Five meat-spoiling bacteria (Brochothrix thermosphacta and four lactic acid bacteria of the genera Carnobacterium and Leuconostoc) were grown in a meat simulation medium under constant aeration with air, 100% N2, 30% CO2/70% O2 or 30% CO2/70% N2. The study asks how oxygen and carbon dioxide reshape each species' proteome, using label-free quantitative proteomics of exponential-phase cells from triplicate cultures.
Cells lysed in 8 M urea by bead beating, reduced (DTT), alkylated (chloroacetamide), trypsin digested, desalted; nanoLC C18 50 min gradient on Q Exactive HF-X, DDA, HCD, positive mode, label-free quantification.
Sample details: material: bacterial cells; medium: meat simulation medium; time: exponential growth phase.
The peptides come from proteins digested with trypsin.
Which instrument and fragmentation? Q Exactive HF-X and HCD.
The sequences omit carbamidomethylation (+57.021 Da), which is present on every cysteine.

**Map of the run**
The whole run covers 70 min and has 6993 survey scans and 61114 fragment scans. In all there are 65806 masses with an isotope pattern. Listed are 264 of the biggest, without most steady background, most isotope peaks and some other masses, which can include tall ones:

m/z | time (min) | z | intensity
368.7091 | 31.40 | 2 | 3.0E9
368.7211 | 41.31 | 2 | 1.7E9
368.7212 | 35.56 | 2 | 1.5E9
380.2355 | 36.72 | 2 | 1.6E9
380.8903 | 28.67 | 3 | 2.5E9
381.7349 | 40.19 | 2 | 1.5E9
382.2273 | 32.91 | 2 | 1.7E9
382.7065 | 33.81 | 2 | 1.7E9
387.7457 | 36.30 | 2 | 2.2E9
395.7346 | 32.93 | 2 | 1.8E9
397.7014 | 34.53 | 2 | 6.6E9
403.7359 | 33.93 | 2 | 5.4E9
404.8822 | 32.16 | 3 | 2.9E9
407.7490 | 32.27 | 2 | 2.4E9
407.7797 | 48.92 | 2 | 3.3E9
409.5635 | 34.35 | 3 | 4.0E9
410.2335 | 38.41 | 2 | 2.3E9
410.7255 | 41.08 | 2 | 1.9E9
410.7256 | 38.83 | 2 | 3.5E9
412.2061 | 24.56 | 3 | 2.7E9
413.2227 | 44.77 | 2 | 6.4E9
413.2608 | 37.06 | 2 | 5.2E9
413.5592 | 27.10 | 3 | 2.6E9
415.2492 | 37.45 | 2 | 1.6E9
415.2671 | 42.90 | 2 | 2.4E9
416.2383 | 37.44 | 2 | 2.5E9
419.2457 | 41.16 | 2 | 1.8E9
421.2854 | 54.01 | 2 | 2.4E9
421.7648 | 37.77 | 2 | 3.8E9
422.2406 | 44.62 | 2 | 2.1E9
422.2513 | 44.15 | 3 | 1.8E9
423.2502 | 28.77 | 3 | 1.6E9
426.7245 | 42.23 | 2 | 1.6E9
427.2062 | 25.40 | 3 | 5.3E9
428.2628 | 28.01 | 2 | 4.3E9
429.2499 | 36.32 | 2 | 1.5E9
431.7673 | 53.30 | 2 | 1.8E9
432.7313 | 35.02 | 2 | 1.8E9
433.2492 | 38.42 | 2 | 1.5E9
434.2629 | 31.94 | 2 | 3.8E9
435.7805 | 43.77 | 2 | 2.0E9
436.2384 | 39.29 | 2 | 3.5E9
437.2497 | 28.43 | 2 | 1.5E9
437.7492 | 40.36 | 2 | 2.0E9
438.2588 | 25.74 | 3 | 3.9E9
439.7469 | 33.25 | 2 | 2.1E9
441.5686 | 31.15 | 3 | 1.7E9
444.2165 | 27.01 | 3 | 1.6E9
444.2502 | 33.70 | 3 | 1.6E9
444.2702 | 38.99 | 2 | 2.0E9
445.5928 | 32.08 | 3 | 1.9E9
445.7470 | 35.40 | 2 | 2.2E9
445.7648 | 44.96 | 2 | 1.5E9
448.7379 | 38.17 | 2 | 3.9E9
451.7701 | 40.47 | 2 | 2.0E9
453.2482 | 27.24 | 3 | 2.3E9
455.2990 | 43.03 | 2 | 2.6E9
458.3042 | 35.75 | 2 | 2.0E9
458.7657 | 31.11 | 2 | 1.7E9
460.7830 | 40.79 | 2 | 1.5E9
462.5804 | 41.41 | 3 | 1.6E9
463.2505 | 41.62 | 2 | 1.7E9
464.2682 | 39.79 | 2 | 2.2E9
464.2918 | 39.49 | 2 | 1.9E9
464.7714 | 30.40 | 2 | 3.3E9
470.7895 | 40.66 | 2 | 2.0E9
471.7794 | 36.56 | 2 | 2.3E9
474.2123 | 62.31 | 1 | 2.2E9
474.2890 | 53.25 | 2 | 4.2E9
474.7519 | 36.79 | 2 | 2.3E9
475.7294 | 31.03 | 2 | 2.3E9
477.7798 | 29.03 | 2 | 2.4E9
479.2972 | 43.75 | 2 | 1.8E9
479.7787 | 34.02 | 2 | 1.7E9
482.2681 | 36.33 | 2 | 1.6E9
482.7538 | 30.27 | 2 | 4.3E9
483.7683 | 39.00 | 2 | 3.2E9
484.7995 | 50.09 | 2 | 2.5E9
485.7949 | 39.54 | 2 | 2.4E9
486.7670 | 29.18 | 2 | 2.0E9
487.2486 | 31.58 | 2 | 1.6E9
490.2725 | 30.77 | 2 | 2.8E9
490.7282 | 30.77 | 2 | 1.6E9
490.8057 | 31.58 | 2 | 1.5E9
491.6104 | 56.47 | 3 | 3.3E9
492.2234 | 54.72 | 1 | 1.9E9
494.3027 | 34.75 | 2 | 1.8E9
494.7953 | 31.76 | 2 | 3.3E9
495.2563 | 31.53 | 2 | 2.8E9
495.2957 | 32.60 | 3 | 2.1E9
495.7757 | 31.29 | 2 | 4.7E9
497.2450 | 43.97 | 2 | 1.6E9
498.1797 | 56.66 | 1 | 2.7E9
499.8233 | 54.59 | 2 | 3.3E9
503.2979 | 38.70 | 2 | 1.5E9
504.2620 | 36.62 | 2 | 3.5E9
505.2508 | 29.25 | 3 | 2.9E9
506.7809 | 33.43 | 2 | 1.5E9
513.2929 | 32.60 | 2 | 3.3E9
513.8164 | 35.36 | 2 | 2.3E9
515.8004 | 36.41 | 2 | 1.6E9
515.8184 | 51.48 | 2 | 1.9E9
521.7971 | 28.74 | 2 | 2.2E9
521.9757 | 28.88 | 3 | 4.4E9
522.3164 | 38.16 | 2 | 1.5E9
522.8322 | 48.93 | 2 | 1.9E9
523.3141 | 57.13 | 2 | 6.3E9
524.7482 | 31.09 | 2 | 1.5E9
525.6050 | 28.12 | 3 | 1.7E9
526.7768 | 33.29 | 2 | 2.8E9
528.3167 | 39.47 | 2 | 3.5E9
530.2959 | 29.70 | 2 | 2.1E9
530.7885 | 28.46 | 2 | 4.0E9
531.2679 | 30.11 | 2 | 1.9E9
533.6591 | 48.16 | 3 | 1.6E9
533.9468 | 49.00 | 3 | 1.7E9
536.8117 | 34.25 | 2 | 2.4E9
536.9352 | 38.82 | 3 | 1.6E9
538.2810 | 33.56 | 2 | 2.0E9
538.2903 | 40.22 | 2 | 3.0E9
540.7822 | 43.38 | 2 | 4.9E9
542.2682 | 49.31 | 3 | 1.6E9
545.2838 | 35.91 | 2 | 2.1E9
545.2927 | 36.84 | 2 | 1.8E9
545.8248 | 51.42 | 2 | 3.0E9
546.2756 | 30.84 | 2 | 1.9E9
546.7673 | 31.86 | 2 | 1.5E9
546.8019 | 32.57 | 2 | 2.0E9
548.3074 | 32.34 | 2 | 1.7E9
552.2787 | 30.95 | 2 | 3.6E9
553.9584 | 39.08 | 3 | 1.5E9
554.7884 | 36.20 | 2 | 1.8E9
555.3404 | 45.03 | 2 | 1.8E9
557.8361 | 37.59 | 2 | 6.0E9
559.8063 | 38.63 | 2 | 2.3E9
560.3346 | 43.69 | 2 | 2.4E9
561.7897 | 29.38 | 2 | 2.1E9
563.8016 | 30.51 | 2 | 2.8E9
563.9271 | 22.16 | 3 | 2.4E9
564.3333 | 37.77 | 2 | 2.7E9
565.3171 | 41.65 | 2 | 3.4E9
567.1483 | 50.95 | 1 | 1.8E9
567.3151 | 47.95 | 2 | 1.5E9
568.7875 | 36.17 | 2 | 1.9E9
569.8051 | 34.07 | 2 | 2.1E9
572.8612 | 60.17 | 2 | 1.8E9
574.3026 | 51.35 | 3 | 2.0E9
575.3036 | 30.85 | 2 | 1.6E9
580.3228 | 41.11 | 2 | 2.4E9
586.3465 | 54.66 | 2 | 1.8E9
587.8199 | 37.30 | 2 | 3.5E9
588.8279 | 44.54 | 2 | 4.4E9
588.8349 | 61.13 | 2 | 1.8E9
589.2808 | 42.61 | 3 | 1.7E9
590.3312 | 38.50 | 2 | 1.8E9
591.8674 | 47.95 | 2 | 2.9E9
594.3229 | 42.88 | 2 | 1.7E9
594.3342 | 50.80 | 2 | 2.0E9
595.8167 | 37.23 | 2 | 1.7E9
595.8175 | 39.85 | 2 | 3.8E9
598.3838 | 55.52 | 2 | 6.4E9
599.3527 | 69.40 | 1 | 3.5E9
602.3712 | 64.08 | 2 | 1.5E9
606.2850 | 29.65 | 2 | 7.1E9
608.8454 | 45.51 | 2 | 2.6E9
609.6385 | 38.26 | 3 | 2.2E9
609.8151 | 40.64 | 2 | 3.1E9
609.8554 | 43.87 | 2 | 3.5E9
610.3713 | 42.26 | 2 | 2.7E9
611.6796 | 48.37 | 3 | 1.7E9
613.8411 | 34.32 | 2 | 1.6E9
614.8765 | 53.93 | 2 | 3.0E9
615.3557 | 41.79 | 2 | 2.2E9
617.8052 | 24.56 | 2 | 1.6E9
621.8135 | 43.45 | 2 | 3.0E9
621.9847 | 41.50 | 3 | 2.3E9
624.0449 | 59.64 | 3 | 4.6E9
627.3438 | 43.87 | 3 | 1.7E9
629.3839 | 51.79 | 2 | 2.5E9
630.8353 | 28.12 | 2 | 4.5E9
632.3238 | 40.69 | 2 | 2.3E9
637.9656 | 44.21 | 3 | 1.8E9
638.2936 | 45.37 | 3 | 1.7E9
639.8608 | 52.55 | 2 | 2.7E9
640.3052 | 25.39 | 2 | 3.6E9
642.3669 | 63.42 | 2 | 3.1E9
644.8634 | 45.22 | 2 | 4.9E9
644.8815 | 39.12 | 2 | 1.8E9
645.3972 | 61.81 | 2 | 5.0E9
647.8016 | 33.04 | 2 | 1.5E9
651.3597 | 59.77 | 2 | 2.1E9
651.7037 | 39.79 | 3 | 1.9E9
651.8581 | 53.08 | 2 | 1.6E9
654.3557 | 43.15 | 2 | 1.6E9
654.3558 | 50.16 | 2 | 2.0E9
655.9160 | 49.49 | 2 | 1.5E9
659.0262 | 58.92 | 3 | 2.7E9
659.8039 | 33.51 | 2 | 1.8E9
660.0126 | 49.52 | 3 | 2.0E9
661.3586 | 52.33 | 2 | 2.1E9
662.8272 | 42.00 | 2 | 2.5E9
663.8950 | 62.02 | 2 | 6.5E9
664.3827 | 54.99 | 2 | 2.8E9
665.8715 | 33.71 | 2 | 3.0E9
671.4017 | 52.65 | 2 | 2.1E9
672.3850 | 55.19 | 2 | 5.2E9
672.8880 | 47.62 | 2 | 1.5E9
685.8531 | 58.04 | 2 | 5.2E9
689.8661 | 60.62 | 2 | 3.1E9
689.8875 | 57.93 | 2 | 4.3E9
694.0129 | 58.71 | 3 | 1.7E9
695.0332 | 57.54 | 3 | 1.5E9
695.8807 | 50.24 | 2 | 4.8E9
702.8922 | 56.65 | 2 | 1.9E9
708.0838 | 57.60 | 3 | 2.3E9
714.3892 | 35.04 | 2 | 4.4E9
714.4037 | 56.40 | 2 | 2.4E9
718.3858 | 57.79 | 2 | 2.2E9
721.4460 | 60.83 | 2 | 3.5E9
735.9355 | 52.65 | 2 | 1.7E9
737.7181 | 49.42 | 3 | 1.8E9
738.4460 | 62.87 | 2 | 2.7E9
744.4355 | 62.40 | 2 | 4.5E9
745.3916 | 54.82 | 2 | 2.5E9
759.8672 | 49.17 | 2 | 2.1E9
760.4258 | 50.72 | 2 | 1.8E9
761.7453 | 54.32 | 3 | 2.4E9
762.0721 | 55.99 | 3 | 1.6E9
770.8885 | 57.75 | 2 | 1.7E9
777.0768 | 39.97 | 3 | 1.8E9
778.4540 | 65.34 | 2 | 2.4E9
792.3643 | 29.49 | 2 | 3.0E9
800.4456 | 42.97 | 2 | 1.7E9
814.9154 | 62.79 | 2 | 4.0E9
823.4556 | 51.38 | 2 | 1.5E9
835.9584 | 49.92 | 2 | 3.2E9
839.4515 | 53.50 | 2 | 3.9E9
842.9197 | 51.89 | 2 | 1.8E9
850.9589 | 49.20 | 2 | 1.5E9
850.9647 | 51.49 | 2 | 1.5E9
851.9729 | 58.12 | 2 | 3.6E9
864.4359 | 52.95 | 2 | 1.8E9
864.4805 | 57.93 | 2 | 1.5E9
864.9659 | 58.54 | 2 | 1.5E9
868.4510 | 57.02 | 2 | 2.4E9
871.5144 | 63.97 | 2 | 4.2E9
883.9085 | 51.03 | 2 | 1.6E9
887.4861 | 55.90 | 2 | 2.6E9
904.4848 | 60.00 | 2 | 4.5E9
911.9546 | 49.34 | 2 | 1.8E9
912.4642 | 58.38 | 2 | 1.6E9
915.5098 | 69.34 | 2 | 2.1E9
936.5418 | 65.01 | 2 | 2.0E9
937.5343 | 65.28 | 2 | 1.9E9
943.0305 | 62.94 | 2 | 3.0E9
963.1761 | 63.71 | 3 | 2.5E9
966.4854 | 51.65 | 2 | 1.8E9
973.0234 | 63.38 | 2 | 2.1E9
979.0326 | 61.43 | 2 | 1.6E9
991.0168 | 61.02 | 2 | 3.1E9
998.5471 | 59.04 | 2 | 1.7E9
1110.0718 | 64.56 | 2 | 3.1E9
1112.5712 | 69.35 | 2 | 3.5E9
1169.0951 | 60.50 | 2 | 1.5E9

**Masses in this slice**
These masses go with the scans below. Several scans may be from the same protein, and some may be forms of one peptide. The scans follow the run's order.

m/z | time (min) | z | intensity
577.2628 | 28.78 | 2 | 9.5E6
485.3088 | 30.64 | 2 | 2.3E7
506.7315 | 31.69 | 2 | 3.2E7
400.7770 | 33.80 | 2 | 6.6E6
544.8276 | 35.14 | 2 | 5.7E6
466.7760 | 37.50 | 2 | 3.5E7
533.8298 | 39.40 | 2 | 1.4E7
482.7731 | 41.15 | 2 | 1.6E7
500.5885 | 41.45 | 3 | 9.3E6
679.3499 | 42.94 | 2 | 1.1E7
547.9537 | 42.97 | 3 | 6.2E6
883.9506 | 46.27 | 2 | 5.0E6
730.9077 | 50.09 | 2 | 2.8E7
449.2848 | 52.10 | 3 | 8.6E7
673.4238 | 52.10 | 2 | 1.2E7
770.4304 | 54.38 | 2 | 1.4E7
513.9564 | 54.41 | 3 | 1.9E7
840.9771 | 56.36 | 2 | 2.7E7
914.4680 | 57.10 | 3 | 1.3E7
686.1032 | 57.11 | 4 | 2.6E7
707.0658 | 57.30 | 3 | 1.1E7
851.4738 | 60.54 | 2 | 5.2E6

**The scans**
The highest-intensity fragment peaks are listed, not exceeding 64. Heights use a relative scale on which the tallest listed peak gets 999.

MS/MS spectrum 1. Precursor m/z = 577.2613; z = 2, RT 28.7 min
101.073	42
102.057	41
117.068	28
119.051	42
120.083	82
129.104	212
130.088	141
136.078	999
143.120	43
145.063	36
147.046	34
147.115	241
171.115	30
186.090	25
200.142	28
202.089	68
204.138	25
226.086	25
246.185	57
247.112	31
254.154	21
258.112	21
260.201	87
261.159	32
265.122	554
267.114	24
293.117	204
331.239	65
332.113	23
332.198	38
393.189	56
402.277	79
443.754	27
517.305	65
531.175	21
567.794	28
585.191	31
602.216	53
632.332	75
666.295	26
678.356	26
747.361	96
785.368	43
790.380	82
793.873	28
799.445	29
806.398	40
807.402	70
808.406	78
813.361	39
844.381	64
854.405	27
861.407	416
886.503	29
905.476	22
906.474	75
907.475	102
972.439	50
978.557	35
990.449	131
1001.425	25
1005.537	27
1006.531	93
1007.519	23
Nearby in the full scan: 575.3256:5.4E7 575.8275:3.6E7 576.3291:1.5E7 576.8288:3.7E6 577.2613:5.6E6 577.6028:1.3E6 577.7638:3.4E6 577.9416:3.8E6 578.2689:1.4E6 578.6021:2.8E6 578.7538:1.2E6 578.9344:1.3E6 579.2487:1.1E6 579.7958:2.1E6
Peak identities: 102.057 imm E, 129.104 y1-H2O, 130.088 y1-NH3, 136.078 imm Y, 147.115 y1, 258.112 internal DAA, 260.201 y2, 265.122 a2, 293.117 b2, 331.239 y3, 402.277 y4, 517.305 y5, 632.332 y6, 747.361 y7, 844.381 y8-NH3, 861.407 y8, 972.439 y9-H2O, 990.449 y9
Candidate peptides:
- YENDDDAALK (confidence 0.99)
Further peaks fit a co-eluting peptide: GSSDRYFQGGTNEANK (3+, m/z 577.61): 145.063 b2, 261.159 y2, 332.198 y3, 666.295 b6, 790.380 y8, 813.361 b7

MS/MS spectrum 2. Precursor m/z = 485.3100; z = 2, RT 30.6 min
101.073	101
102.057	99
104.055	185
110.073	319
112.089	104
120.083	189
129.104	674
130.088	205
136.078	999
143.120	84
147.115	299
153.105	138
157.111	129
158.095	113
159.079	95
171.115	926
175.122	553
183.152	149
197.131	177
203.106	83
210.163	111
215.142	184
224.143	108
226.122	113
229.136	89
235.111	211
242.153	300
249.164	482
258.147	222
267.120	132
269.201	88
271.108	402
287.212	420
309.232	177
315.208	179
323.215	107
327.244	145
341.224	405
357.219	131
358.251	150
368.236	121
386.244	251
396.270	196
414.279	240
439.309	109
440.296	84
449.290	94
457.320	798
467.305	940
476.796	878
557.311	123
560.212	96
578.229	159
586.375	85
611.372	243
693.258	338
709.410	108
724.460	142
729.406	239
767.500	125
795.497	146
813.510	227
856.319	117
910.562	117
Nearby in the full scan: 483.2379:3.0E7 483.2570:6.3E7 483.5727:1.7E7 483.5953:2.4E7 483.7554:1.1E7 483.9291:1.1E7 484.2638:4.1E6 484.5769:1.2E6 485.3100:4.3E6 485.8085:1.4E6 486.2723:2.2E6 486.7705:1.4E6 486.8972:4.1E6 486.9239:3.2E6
Peak identities: 112.089 imm R-NH3, 157.111 y1-H2O, 158.095 y1-NH3, 175.122 y1, 229.136 y2-NH3, 476.796 precursor-NH3(2+), 586.375 y6, 611.372 b7, 724.460 b8, 767.500 a9, 795.497 b9, 813.510 y9
Candidate peptides:
- RGAVGAVLAR (confidence 0.99)

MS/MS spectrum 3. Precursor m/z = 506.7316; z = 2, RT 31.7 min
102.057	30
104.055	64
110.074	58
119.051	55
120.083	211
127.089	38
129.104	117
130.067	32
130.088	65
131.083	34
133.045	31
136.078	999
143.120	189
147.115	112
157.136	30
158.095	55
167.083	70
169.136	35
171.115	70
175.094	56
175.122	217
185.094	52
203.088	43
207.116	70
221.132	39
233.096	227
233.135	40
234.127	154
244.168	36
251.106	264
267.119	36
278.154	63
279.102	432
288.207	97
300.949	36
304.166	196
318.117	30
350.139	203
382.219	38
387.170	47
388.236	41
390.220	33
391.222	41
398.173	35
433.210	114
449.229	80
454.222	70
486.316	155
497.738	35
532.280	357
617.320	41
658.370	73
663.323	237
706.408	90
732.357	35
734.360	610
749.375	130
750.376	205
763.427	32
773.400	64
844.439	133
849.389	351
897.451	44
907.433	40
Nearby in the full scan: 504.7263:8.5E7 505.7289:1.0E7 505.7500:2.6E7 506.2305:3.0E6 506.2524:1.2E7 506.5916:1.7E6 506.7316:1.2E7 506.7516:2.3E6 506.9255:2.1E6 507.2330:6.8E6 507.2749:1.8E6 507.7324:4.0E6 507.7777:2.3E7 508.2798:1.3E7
Peak identities: 102.057 imm E, 104.055 imm M, 136.078 imm Y, 158.095 y1-NH3, 175.094 internal AM-CO, 175.122 y1, 203.088 internal AM, 251.106 a2, 279.102 b2, 304.166 y2, 318.117 internal DAM, 350.139 b3, 433.210 y3, 532.280 y4, 663.323 y5, 734.360 y6, 849.389 y7
Candidate peptides:
- YDAMVEER (confidence 0.99)

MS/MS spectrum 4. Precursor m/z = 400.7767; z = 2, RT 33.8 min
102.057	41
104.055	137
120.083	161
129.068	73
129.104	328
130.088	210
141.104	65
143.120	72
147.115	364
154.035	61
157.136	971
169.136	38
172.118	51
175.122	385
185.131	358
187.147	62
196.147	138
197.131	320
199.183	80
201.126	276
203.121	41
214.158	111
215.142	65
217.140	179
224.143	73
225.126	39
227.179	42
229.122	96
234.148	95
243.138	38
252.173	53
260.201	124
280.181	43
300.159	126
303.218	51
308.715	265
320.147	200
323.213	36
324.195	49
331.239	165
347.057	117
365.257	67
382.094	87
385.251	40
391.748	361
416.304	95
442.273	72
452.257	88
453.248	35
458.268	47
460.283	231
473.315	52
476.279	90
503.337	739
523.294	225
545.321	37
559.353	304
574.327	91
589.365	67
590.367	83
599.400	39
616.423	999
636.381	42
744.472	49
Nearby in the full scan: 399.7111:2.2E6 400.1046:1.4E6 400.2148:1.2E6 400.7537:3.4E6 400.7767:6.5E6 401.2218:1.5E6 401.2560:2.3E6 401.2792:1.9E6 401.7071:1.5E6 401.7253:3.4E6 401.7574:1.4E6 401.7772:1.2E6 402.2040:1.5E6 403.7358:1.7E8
Peak identities: 157.136 a2, 175.122 y1, 185.131 b2, 252.173 y4(2+), 303.218 y2, 308.715 y5(2+), 365.257 y6(2+), 385.251 b4, 416.304 y3, 503.337 y4, 599.400 y5-NH3, 616.423 y5
Candidate peptides:
- AIISLKR (confidence 0.99)

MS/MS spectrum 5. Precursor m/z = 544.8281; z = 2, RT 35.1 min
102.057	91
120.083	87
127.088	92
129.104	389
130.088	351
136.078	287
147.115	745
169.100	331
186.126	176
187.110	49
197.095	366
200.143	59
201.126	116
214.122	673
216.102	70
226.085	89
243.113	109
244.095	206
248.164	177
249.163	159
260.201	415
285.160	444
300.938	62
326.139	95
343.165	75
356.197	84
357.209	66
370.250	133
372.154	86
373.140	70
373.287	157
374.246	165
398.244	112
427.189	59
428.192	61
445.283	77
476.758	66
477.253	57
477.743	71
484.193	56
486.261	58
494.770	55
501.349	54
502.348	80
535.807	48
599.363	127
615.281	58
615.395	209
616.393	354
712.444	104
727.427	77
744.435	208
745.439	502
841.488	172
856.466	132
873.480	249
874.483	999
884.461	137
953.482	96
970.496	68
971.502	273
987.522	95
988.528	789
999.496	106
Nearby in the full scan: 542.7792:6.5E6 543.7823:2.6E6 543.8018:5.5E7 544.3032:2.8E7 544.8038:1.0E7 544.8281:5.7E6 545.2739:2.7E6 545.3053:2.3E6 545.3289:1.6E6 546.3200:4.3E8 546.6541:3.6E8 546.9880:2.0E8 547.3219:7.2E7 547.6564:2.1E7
Peak identities: 102.057 imm E, 129.104 y1-H2O, 130.088 y1-NH3, 147.115 y1, 248.164 y2, 599.363 b5, 712.444 b6, 841.488 b7
Candidate peptides:
- RISEILETK (confidence 0.85)

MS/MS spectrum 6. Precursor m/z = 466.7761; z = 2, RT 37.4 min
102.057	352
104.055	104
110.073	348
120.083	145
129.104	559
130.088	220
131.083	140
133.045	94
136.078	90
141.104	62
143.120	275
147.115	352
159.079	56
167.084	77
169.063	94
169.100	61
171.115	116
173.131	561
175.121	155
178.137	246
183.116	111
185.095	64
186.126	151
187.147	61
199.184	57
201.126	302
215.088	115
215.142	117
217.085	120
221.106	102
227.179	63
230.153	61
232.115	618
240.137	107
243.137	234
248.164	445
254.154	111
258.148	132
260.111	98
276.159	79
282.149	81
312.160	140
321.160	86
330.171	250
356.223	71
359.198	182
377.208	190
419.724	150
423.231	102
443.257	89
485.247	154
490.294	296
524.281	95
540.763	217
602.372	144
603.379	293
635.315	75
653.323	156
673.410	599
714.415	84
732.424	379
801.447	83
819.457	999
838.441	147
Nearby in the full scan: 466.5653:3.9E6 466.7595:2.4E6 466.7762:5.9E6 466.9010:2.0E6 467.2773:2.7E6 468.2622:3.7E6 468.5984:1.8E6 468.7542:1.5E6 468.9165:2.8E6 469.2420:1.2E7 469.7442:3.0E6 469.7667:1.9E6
Relative to scan 5, the neutral mass is about 156.10 Da lighter. Recurring here: that scan's y1 and y2. Moved by the same mass: scan 5's b5 to 443.257 (b4 here).
Peak identities: 102.057 imm E, 129.104 y1-H2O, 130.088 y1-NH3, 147.115 y1, 173.131 a2, 183.116 b2-H2O, 199.184 internal IL-CO, 201.126 b2, 215.142 internal EI-CO, 217.085 internal SE, 227.179 internal IL, 230.153 y2-H2O, 243.137 internal EI, 248.164 y2, 312.160 b3-H2O, 330.171 b3, 356.223 internal EIL, 359.198 y3-H2O, 377.208 y3, 443.257 b4, 490.294 y4, 603.379 y5, 714.415 y6-H2O, 732.424 y6, 801.447 y7-H2O, 819.457 y7
Candidate peptides:
- ISEILETK (confidence 0.99)
Further peaks fit a co-eluting peptide: EGLEMGKETFEK (3+, m/z 466.57): 276.159 y2, 423.231 y3, 524.281 y4, 653.323 y5, 838.441 y7

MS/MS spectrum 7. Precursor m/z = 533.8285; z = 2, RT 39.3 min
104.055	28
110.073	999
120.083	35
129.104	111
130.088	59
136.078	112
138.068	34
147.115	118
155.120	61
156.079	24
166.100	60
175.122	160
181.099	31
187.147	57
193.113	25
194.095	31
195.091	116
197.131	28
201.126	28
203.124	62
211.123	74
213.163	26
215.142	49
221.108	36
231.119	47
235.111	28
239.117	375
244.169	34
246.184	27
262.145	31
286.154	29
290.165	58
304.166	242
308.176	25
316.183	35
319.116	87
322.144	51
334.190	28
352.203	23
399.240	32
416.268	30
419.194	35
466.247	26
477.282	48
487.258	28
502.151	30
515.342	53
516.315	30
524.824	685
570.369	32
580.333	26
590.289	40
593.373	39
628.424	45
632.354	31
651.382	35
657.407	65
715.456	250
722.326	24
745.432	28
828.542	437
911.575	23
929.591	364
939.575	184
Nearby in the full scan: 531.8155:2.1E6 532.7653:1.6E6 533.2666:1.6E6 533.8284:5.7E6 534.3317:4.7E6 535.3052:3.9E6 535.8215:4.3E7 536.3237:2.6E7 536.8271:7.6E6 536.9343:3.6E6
Peak identities: 110.073 imm H, 175.122 y1, 187.147 internal TI-CO, 197.131 internal TI-H2O, 201.126 internal IS, 211.123 a2, 213.163 internal LV, 215.142 internal TI, 221.108 b2-H2O, 239.117 b2, 286.154 y2-NH3, 334.190 b3-H2O, 352.203 b3, 399.240 y3-NH3, 416.268 y3, 515.342 y4, 524.824 precursor-H2O(2+), 628.424 y5, 715.456 y6, 828.542 y7, 911.575 y8-H2O, 929.591 y8
Candidate peptides:
- HTISLVLQR (confidence 0.99)

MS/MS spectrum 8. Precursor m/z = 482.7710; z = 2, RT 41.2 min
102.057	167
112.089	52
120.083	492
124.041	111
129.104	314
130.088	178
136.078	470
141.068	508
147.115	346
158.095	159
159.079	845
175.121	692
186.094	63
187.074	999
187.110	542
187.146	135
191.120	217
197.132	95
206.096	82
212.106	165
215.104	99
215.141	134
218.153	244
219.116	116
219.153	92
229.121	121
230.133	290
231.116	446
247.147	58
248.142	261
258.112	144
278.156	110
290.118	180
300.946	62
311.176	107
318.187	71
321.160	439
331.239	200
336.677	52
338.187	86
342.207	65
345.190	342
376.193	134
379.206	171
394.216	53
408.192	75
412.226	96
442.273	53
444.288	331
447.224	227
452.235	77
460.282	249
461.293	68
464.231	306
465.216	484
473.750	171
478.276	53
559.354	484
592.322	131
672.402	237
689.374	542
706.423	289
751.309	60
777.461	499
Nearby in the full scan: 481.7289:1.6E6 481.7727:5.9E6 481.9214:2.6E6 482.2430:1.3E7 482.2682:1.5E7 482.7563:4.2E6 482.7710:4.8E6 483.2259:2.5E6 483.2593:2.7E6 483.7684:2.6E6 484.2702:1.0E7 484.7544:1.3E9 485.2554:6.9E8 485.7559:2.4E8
Peak identities: 102.057 imm E, 120.083 imm F, 129.104 y1-H2O, 130.088 y1-NH3, 147.115 y1, 159.079 a2, 187.074 b2, 191.120 internal AF-CO, 218.153 y2, 219.116 internal AF, 219.153 internal FV-CO, 229.121 internal VE, 247.147 internal FV, 258.112 b3, 318.187 internal AFV, 331.239 y3, 342.207 internal VEI, 376.193 internal FVE, 442.273 y4-H2O, 460.282 y4, 473.750 precursor-NH3(2+), 559.354 y5, 706.423 y6, 777.461 y7
Candidate peptides:
- GEAFVEIAK selected as M+1 (confidence 0.99)

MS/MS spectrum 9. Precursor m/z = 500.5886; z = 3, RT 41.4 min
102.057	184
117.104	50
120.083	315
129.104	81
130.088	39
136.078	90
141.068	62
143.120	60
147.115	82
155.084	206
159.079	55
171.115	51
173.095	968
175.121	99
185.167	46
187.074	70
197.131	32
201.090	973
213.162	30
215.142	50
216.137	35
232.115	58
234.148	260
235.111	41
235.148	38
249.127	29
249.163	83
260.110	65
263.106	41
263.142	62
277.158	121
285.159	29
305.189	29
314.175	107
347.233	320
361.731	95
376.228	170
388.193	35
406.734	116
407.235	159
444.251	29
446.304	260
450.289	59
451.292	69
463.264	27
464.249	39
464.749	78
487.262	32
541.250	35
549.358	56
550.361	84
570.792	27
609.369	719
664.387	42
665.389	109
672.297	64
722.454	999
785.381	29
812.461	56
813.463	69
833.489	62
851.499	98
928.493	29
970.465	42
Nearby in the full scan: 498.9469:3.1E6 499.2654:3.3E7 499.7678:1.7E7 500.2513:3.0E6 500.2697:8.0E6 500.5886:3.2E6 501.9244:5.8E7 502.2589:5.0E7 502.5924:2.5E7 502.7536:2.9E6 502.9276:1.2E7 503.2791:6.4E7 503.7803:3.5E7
Peak identities: 175.121 y1, 232.115 a2, 260.110 b2, 541.250 y4, 570.792 y10(2+), 672.297 y5, 785.381 y6, 970.465 y8
Candidate peptides:
- VCVAVNAIMHNDR selected as M+1 (confidence 0.80)

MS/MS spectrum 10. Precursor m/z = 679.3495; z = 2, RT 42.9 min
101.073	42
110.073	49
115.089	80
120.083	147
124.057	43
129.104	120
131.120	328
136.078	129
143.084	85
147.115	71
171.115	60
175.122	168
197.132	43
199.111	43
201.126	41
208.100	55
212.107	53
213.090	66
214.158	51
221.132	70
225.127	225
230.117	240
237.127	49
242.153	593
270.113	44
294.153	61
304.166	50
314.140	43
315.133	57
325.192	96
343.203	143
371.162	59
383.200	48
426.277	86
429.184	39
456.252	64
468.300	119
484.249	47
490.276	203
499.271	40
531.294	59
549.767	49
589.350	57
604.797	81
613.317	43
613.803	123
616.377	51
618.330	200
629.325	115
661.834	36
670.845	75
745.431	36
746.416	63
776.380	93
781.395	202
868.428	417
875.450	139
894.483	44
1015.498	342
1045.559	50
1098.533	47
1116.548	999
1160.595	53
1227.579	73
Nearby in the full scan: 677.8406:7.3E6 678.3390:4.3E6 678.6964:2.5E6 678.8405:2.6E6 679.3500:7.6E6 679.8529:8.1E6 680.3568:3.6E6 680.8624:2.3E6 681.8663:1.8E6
Peak identities: 101.073 imm Q, 120.083 imm F, 136.078 imm Y, 175.122 y1, 212.107 internal QT-H2O, 214.158 a2, 225.127 b2-NH3, 230.117 internal QT, 242.153 b2, 304.166 y2, 325.192 b3-H2O, 343.203 b3, 490.276 b4, 531.294 y4, 549.767 y9-H2O(2+), 613.803 y10-H2O(2+), 618.330 y5, 781.395 y6, 868.428 y7, 1015.498 y8, 1098.533 y9-H2O, 1116.548 y9, 1227.579 y10-NH3
Candidate peptides:
- IQTFSYSNIER (confidence 0.99)

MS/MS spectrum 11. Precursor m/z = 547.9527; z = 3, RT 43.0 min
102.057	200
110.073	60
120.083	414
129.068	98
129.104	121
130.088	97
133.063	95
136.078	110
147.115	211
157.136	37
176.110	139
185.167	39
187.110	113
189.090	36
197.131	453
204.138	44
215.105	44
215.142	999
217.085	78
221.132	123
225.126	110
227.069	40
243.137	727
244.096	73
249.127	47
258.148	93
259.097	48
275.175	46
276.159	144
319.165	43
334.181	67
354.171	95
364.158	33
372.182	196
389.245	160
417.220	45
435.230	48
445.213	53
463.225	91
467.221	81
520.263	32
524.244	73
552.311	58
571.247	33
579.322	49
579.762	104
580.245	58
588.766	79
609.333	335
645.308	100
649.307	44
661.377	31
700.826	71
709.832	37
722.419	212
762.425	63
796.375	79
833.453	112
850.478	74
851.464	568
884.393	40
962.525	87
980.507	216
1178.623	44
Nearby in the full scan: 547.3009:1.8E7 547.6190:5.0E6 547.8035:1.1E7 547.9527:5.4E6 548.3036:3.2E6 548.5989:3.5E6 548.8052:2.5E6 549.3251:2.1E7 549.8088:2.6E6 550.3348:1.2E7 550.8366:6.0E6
Peak identities: 102.057 imm E, 110.073 imm H, 120.083 imm F, 129.104 y1-H2O, 130.088 y1-NH3, 136.078 imm Y, 147.115 y1, 221.132 a2, 249.127 b2, 364.158 b3, 435.230 a4, 445.213 b4-H2O, 463.225 b4, 661.377 y5, 762.425 y6, 1178.623 y10
Candidate peptides:
- FTDVSESLTYHTIK selected as M+1 (confidence 0.90)

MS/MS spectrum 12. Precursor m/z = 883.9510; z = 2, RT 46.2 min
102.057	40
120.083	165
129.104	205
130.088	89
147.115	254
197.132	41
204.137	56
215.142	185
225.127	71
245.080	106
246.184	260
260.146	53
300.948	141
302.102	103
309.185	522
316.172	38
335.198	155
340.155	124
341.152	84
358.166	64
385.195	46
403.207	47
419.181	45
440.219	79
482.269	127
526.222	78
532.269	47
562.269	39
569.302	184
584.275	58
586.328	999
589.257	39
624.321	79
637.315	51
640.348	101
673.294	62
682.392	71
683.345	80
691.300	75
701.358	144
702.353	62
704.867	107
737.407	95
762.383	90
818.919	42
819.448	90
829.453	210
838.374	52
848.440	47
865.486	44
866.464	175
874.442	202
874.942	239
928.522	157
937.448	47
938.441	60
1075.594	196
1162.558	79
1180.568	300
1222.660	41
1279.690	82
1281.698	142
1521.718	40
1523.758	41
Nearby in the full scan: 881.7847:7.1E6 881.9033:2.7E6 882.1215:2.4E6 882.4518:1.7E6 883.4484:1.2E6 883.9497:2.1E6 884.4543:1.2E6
Peak identities: 102.057 a1, 120.083 imm F, 129.104 y1-H2O, 130.088 y1-NH3, 147.115 y1, 215.142 a2, 225.127 b2-H2O, 245.080 internal DE, 246.184 y2, 302.102 internal DEG, 340.155 b3-H2O, 341.152 internal PNE, 358.166 b3, 440.219 internal PNEV, 526.222 b5-H2O, 569.302 y5-NH3, 586.328 y5, 640.348 y11(2+), 673.294 b6-H2O, 683.345 y6-H2O, 691.300 b6, 701.358 y6, 704.867 y12(2+), 762.383 y13(2+), 818.919 y14(2+), 829.453 y7, 838.374 b7, 874.442 precursor-H2O(2+), 874.942 precursor-NH3(2+), 928.522 y8, 937.448 b8, 1075.594 y9, 1162.558 b10-H2O, 1180.568 b10, 1222.660 y10, 1279.690 y11, 1523.758 y13
Candidate peptides:
- ELDEGFFVKDPNEVK selected as M+1 (confidence 0.99)

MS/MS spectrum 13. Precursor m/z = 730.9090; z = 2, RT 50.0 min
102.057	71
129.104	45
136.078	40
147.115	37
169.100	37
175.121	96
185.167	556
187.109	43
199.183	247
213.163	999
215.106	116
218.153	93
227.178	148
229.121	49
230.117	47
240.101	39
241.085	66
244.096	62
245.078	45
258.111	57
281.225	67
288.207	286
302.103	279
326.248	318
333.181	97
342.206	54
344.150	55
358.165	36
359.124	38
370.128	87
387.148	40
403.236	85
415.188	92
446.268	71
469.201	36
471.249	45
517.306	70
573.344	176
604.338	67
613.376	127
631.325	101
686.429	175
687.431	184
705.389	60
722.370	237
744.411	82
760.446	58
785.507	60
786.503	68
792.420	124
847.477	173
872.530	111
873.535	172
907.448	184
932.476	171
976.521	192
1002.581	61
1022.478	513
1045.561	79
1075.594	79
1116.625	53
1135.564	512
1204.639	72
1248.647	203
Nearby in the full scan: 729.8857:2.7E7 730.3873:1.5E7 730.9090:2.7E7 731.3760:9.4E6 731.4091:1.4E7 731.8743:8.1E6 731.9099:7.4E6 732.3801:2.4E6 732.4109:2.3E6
Peak identities: 129.104 y1-H2O, 147.115 y1, 185.167 a2, 199.183 internal LI-CO, 213.163 b2, 218.153 y2, 227.178 internal LI, 229.121 internal LD, 326.248 b3, 333.181 y3, 342.206 internal ILD, 446.268 y4, 517.306 y5, 604.338 y6, 705.389 y7, 792.420 y8, 907.448 y9, 1022.478 y10, 1135.564 y11, 1248.647 y12
Candidate peptides:
- VLILDDSTSALDAK (confidence 0.99)
Further peaks fit a co-eluting peptide: VDENESVIGIDIR (2+, m/z 729.89): 175.121 y1, 215.106 b2, 288.207 y2, 344.150 b3, 403.236 y3, 573.344 y5, 686.429 y6, 872.530 y8

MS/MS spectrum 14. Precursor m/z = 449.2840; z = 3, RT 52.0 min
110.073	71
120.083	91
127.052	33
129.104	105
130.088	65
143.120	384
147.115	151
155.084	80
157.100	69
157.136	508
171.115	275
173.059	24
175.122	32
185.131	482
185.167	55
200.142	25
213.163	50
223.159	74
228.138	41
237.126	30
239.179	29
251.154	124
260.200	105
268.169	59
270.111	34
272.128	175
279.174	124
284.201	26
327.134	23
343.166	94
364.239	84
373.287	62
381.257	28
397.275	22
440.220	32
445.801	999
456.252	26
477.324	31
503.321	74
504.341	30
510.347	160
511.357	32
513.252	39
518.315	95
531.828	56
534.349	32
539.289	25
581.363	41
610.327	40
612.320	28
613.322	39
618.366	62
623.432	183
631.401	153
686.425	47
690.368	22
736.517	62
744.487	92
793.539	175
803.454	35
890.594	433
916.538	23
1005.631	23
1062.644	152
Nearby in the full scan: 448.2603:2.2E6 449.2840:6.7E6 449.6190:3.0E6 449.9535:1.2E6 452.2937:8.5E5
Peak identities: 110.073 imm H, 129.104 y1-H2O, 130.088 y1-NH3, 143.120 internal AV-CO, 147.115 y1, 155.084 internal PG, 157.100 internal VG, 157.136 a2, 171.115 internal AV, 173.059 internal GD, 185.131 b2, 223.159 internal IH-CO, 228.138 internal AVG, 251.154 internal IH, 260.200 y2, 268.169 internal PGI, 270.111 internal GDP, 272.128 internal VGD, 284.201 b3, 327.134 internal GDPG, 343.166 internal AVGD, 364.239 internal IIH, 373.287 y3, 381.257 internal PGII, 397.275 y7(2+), 445.801 y8(2+), 456.252 b5, 477.324 internal IIHI, 503.321 y9(2+), 510.347 y4, 518.315 internal PGIIH, 531.828 y10(2+), 581.363 y11(2+), 610.327 b7, 623.432 y5, 631.401 internal PGIIHI, 736.517 y6, 793.539 y7, 890.594 y8, 1005.631 y9, 1062.644 y10
Candidate peptides:
- IAVGDPGIIHILK (confidence 0.99)

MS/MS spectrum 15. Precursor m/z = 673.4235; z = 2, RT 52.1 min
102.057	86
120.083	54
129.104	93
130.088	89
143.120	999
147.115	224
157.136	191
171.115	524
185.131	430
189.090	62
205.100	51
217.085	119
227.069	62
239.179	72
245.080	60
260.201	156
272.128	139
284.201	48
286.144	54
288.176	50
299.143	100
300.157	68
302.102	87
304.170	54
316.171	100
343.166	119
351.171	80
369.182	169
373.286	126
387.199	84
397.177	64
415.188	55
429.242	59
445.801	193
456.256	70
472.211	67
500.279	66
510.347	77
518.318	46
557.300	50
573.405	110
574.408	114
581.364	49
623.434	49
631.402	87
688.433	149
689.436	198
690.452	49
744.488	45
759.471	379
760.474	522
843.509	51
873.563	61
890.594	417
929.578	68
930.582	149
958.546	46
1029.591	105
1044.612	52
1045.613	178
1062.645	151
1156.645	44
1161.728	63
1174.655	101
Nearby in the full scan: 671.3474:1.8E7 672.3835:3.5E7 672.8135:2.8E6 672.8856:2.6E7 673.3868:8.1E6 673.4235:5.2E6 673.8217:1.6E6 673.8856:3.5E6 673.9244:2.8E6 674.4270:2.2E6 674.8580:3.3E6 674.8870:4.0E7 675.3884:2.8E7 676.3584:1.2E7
The same neutral mass as scan 14, in a different charge state and at about the same time. Shared peaks include scan 14's y2, y3, y4, y5, y8, y8(2+), y10 and y11(2+).
Peak identities: 129.104 y1-H2O, 130.088 y1-NH3, 147.115 y1, 157.136 a2, 185.131 b2, 260.201 y2, 272.128 internal VGD, 284.201 b3, 343.166 internal AVGD, 369.182 internal VGDP, 373.286 y3, 445.801 y8(2+), 456.256 b5, 510.347 y4, 518.318 internal PGIIH, 581.364 y11(2+), 623.434 y5, 631.402 internal PGIIHI, 873.563 y8-NH3, 890.594 y8, 1045.613 y10-NH3, 1062.645 y10
Candidate peptides:
- IAVGDPGIIHILK (confidence 0.99)

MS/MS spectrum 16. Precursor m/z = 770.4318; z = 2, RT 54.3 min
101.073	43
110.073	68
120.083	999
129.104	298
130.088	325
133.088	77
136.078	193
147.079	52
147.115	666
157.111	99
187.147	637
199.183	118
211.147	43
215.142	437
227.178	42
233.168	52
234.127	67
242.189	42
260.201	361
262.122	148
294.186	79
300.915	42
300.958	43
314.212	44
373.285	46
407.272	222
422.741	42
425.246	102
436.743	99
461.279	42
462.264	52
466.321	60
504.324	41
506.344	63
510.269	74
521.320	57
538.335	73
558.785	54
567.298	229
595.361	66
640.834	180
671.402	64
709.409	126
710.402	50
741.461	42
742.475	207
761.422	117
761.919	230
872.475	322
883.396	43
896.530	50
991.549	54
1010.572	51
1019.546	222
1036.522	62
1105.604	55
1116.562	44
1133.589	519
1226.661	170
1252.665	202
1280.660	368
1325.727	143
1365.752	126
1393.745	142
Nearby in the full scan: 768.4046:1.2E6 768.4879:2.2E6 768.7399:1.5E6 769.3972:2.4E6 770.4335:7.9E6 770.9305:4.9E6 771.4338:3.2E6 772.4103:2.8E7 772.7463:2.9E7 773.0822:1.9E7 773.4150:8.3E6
Peak identities: 120.083 imm F, 129.104 y1-H2O, 130.088 y1-NH3, 136.078 imm Y, 147.115 y1, 211.147 internal PL, 234.127 internal FN-CO, 242.189 y2-H2O, 260.201 y2, 262.122 internal FN, 407.272 y3, 436.743 b7(2+), 466.321 b4, 521.320 y4, 558.785 b9-NH3(2+), 567.298 b9(2+), 595.361 b5, 640.834 b10(2+), 709.409 b6, 761.422 precursor-H2O(2+), 761.919 precursor-NH3(2+), 872.475 b7, 991.549 a8, 1019.546 b8, 1116.562 b9-NH3, 1133.589 b9, 1252.665 a10, 1280.660 b10, 1365.752 y11-H2O, 1393.745 b11
Candidate peptides:
- RPLVENYFNFIK (confidence 0.99)

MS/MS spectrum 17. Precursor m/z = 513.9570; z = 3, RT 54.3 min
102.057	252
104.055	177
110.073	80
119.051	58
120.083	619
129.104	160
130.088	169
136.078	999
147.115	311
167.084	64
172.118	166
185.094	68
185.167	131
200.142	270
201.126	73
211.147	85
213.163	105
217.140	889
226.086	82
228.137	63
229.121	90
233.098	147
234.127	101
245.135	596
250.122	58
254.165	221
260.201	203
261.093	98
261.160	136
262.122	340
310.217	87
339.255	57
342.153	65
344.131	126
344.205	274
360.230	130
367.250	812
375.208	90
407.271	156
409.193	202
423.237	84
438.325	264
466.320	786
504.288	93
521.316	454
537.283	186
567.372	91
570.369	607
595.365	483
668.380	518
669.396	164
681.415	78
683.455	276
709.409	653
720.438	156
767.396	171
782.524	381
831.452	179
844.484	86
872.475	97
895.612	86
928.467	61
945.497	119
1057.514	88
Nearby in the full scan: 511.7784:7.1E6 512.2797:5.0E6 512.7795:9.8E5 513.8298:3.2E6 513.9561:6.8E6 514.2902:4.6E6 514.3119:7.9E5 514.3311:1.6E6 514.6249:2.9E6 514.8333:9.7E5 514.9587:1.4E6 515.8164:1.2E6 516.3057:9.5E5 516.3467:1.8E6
Same neutral mass as scan 16, in a different charge state and at about the same time. The peaks in common include scan 16's b4, b5, b6, b7, y1, y2, y3 and y4.
Peak identities: 102.057 imm E, 120.083 imm F, 129.104 y1-H2O, 130.088 y1-NH3, 136.078 imm Y, 147.115 y1, 185.167 internal LV-CO, 201.126 internal VE-CO, 211.147 internal PL, 213.163 internal LV, 229.121 internal VE, 234.127 internal FN-CO, 254.165 b2, 260.201 y2, 261.160 y4(2+), 262.122 internal FN, 310.217 internal PLV, 339.255 a3, 367.250 b3, 375.208 internal NFI, 407.271 y3, 409.193 internal FNF, 438.325 a4, 466.320 b4, 504.288 y4-NH3, 521.316 y4, 567.372 a5, 595.365 b5, 668.380 y5, 681.415 a6, 709.409 b6, 831.452 y6, 844.484 a7, 872.475 b7, 928.467 y7-NH3, 945.497 y7, 1057.514 y8-NH3
Candidate peptides:
- RPLVENYFNFIK (confidence 0.99)
Further peaks fit a co-eluting peptide: MLVLPIVNK (2+, m/z 513.83): 245.135 b2, 344.205 b3, 360.230 y3, 570.369 y5, 683.455 y6, 782.524 y7, 895.612 y8

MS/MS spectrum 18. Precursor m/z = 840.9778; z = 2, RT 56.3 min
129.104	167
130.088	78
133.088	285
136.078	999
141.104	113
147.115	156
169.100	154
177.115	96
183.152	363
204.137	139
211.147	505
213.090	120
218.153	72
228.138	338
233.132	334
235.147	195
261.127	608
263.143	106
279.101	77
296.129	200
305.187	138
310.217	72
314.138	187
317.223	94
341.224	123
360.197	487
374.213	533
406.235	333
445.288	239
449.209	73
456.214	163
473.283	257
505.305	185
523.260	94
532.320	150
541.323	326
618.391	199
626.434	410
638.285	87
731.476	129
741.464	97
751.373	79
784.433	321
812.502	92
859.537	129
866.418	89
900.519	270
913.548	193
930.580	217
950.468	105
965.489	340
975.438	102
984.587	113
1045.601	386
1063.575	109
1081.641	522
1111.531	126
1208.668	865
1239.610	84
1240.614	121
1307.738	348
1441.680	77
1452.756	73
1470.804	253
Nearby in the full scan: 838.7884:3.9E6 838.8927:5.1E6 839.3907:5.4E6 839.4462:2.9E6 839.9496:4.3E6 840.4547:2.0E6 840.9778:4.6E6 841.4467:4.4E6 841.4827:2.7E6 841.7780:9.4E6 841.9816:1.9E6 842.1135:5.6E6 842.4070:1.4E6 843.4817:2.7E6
Peak identities: 129.104 y1-H2O, 130.088 y1-NH3, 136.078 imm Y, 147.115 y1, 183.152 a2, 211.147 b2, 218.153 y2, 233.132 internal PY-CO, 235.147 internal YV-CO, 261.127 internal PY, 263.143 internal YV, 279.101 internal YD, 305.187 y3, 360.197 internal PYV, 374.213 b3, 406.235 y4, 445.288 a4, 449.209 internal VYDA, 473.283 b4, 505.305 y5, 523.260 internal PYVY, 618.391 y6, 731.476 y7, 751.373 b6, 784.433 y14(2+), 859.537 y8, 913.548 y9-NH3, 930.580 y9, 950.468 b8, 1045.601 y10, 1208.668 y11, 1307.738 y12, 1470.804 y13
Candidate peptides:
- LPYVYDAQILVTSAK (confidence 0.99)

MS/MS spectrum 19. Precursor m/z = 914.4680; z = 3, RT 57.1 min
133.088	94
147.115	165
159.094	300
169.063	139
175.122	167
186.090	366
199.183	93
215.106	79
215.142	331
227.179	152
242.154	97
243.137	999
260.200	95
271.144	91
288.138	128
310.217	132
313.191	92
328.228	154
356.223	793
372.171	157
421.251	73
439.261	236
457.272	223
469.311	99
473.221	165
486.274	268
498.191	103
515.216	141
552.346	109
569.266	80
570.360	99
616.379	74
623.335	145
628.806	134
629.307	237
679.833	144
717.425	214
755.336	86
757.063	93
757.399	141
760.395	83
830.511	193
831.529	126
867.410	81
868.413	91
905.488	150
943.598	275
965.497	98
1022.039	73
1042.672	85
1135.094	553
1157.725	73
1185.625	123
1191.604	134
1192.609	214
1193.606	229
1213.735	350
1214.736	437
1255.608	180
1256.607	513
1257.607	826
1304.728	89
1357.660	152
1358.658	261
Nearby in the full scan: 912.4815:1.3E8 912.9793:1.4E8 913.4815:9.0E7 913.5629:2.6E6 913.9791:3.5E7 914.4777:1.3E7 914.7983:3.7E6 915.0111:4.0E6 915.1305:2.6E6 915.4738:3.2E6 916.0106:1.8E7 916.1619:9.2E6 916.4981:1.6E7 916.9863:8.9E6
Peak identities: 159.094 imm W, 169.063 b2-NH3, 175.122 y1, 186.090 b2, 372.171 b3, 473.221 b4, 486.274 y4, 623.335 y5, 760.395 y6, 965.497 y16(2+), 1022.039 y17(2+), 1135.094 y19(2+)
Candidate peptides:
- GQWTPELMEELNQQLLAHHPVDR (confidence 0.90)

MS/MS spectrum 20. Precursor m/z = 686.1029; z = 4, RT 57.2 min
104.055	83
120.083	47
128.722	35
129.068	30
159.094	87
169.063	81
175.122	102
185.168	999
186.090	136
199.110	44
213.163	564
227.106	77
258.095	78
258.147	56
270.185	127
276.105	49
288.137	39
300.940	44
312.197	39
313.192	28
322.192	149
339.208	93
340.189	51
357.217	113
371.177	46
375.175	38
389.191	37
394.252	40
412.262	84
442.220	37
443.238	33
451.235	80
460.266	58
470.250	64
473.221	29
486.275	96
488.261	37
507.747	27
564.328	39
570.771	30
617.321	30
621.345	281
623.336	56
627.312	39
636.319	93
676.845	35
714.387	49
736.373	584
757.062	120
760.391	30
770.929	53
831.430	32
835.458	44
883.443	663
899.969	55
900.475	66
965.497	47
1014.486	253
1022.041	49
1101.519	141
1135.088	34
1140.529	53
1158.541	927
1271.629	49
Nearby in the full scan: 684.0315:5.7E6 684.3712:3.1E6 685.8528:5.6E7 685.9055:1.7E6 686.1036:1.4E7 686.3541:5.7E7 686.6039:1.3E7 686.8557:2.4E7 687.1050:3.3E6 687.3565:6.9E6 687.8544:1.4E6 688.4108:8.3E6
Same neutral mass as scan 19, in a different charge state and at about the same time. Recurring here: that scan's b4, y1, y4, y5, y6, y16(2+), y17(2+) and y19(2+).
Peak identities: 104.055 imm M, 159.094 imm W, 169.063 b2-NH3, 175.122 y1, 186.090 b2, 473.221 b4, 486.275 y4, 623.336 y5, 714.387 y12(2+), 757.062 y19(3+), 760.391 y6, 770.929 y13(2+), 831.430 y7, 835.458 y14(2+), 899.969 y15(2+), 900.475 y15(2+) M+1, 965.497 y16(2+), 1022.041 y17(2+), 1135.088 y19(2+)
Candidate peptides:
- GQWTPELMEELNQQLLAHHPVDR (confidence 0.99)
Further peaks fit a co-eluting peptide: VLGSMFDGIEFR (2+, m/z 685.85): 213.163 b2, 270.185 b3, 322.192 y2, 357.217 b4, 451.235 y3, 488.261 b5, 621.345 y5, 736.373 y6, 883.443 y7, 1014.486 y8, 1101.519 y9, 1158.541 y10, 1271.629 y11

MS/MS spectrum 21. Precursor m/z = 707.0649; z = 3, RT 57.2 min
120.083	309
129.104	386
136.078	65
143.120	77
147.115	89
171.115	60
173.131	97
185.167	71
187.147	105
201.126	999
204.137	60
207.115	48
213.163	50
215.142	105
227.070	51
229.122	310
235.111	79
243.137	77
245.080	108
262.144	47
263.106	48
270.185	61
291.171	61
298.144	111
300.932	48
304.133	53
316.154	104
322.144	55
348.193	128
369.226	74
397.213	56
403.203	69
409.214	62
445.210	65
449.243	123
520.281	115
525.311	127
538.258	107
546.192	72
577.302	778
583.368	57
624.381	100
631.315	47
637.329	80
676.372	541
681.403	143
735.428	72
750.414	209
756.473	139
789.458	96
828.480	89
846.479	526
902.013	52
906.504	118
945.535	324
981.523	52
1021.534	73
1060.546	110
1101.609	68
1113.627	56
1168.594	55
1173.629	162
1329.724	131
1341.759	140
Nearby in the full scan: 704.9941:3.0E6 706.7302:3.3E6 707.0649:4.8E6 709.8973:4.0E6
Peak identities: 120.083 imm F, 129.104 y1-H2O, 143.120 internal GI-CO, 147.115 y1, 171.115 internal GI, 185.167 internal LV-CO, 201.126 a2, 204.137 y2, 207.115 internal SF-CO, 213.163 internal LV, 215.142 internal EL-CO, 229.122 b2, 235.111 internal SF, 243.137 internal EL, 270.185 internal LVG, 291.171 y3, 298.144 b3-H2O, 304.133 internal SFS-H2O, 316.154 b3, 322.144 internal SFS, 348.193 y4, 397.213 internal PGEL, 445.210 b4-H2O, 449.243 y5, 520.281 y6, 577.302 y7, 631.315 b6-H2O, 676.372 y8, 735.428 y16(2+), 789.458 y9, 828.480 y18(2+), 846.479 y10, 902.013 y19(2+), 1060.546 b10, 1173.629 b11, 1329.724 b13, 1341.759 y15
Candidate peptides:
- DISFSVKPGELVGIVGATGSGK selected as M+1 (confidence 0.99)

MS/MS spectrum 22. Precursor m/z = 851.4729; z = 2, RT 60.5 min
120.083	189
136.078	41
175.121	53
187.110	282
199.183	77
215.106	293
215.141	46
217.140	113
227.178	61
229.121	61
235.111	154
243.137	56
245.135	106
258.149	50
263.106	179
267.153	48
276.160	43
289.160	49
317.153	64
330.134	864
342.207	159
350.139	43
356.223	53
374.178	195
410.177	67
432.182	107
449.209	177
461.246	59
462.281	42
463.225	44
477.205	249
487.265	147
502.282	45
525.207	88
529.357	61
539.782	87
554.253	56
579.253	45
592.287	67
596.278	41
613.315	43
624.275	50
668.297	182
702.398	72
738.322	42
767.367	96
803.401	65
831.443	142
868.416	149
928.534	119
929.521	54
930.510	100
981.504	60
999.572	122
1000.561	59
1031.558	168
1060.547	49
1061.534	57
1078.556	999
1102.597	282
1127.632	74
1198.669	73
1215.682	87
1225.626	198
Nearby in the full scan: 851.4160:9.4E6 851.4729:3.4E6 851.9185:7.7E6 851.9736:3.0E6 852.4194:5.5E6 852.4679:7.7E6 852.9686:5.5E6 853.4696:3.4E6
Peak identities: 175.121 y1, 217.140 a2, 245.135 b2, 374.178 b3, 487.265 b4, 502.282 y4, 702.398 y6, 831.443 y7, 930.510 y8, 1031.558 y9, 1102.597 y10, 1215.682 y11
Candidate peptides:
- MIELIATVESIQQAR (confidence 0.99)
Further peaks fit a co-eluting peptide: DVDFFPLTVNYDEK (2+, m/z 851.42): 215.106 b2, 276.160 y2, 330.134 b3, 477.205 b4, 554.253 y4, 624.275 b5, 668.297 y5, 767.367 y6, 868.416 y7, 981.504 y8, 1078.556 y9, 1225.626 y10

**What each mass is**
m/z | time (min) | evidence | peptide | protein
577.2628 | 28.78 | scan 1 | YENDDDAALK | ABC transporter ATP-binding protein/permease (A0AAW8RHD1)
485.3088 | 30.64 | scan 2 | RGAVGAVLAR | Peptidase U32 (A0A7Z8G4Z5)
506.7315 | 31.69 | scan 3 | YDAMVEER | ABC transporter ATP-binding protein/permease (A0AAW8RHD1)
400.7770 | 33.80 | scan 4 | AIISLKR | ABC transporter ATP-binding protein/permease (A0AAW8RHD1)
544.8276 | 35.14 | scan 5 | RISEILETK | ABC transporter ATP-binding protein/permease (A0AAW8RHD1)
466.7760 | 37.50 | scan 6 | ISEILETK | ABC transporter ATP-binding protein/permease (A0AAW8RHD1)
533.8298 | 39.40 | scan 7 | HTISLVLQR | ABC transporter ATP-binding protein/permease (A0AAW8RHD1)
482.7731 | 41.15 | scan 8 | GEAFVEIAK selected as M+1 | Peptidase U32 (A0A7Z8G4Z5)
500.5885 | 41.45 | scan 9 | VCVAVNAIMHNDR selected as M+1 (uncertain) | a variant or close relative of Peptidase U32 (A0A7Z8G4Z5), if the peptide is right
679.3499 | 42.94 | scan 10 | IQTFSYSNIER | ABC transporter ATP-binding protein/permease (A0AAW8RHD1)
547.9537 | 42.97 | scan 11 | FTDVSESLTYHTIK selected as M+1 | ABC transporter ATP-binding protein/permease (A0AAW8RHD1)
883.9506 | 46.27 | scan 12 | ELDEGFFVKDPNEVK selected as M+1 | Peptidase U32 (A0A7Z8G4Z5)
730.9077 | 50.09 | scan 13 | VLILDDSTSALDAK | ABC transporter ATP-binding protein/permease (A0AAW8RHD1)
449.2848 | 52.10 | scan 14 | IAVGDPGIIHILK | Peptidase U32 (A0A7Z8G4Z5)
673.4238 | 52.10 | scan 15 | IAVGDPGIIHILK | Peptidase U32 (A0A7Z8G4Z5)
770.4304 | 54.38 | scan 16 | RPLVENYFNFIK | Peptidase U32 (A0A7Z8G4Z5)
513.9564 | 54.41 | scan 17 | RPLVENYFNFIK | Peptidase U32 (A0A7Z8G4Z5)
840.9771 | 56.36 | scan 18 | LPYVYDAQILVTSAK | Peptidase U32 (A0A7Z8G4Z5)
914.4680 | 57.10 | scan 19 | GQWTPELMEELNQQLLAHHPVDR | Peptidase U32 (A0A7Z8G4Z5)
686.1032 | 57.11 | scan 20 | GQWTPELMEELNQQLLAHHPVDR | Peptidase U32 (A0A7Z8G4Z5)
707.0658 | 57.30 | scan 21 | DISFSVKPGELVGIVGATGSGK selected as M+1 | ABC transporter ATP-binding protein/permease (A0AAW8RHD1)
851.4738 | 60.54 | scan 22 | MIELIATVESIQQAR | Peptidase U32 (A0A7Z8G4Z5)

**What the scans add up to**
- Scans 1, 3, 4, 5, 6, 7, 10, 11, 13 and 21: 10 peptides of ABC transporter ATP-binding protein/permease (MX635_11705, A0AAW8RHD1). These scans cover residues 95-105, 217-230, 298-312, 339-370, 405-413, 457-464 and 488-501 of its 575 residues.
- Scans 2, 8, 12, 14, 15, 16, 17, 18, 19, 20 and 22: 8 peptides of Peptidase U32 (CKN69_04770, A0A7Z8G4Z5). These scans cover residues 1-15, 90-102, 108-122, 130-139, 172-183, 249-257 and 269-306 of its 306 residues. Scan 9 may belong here too.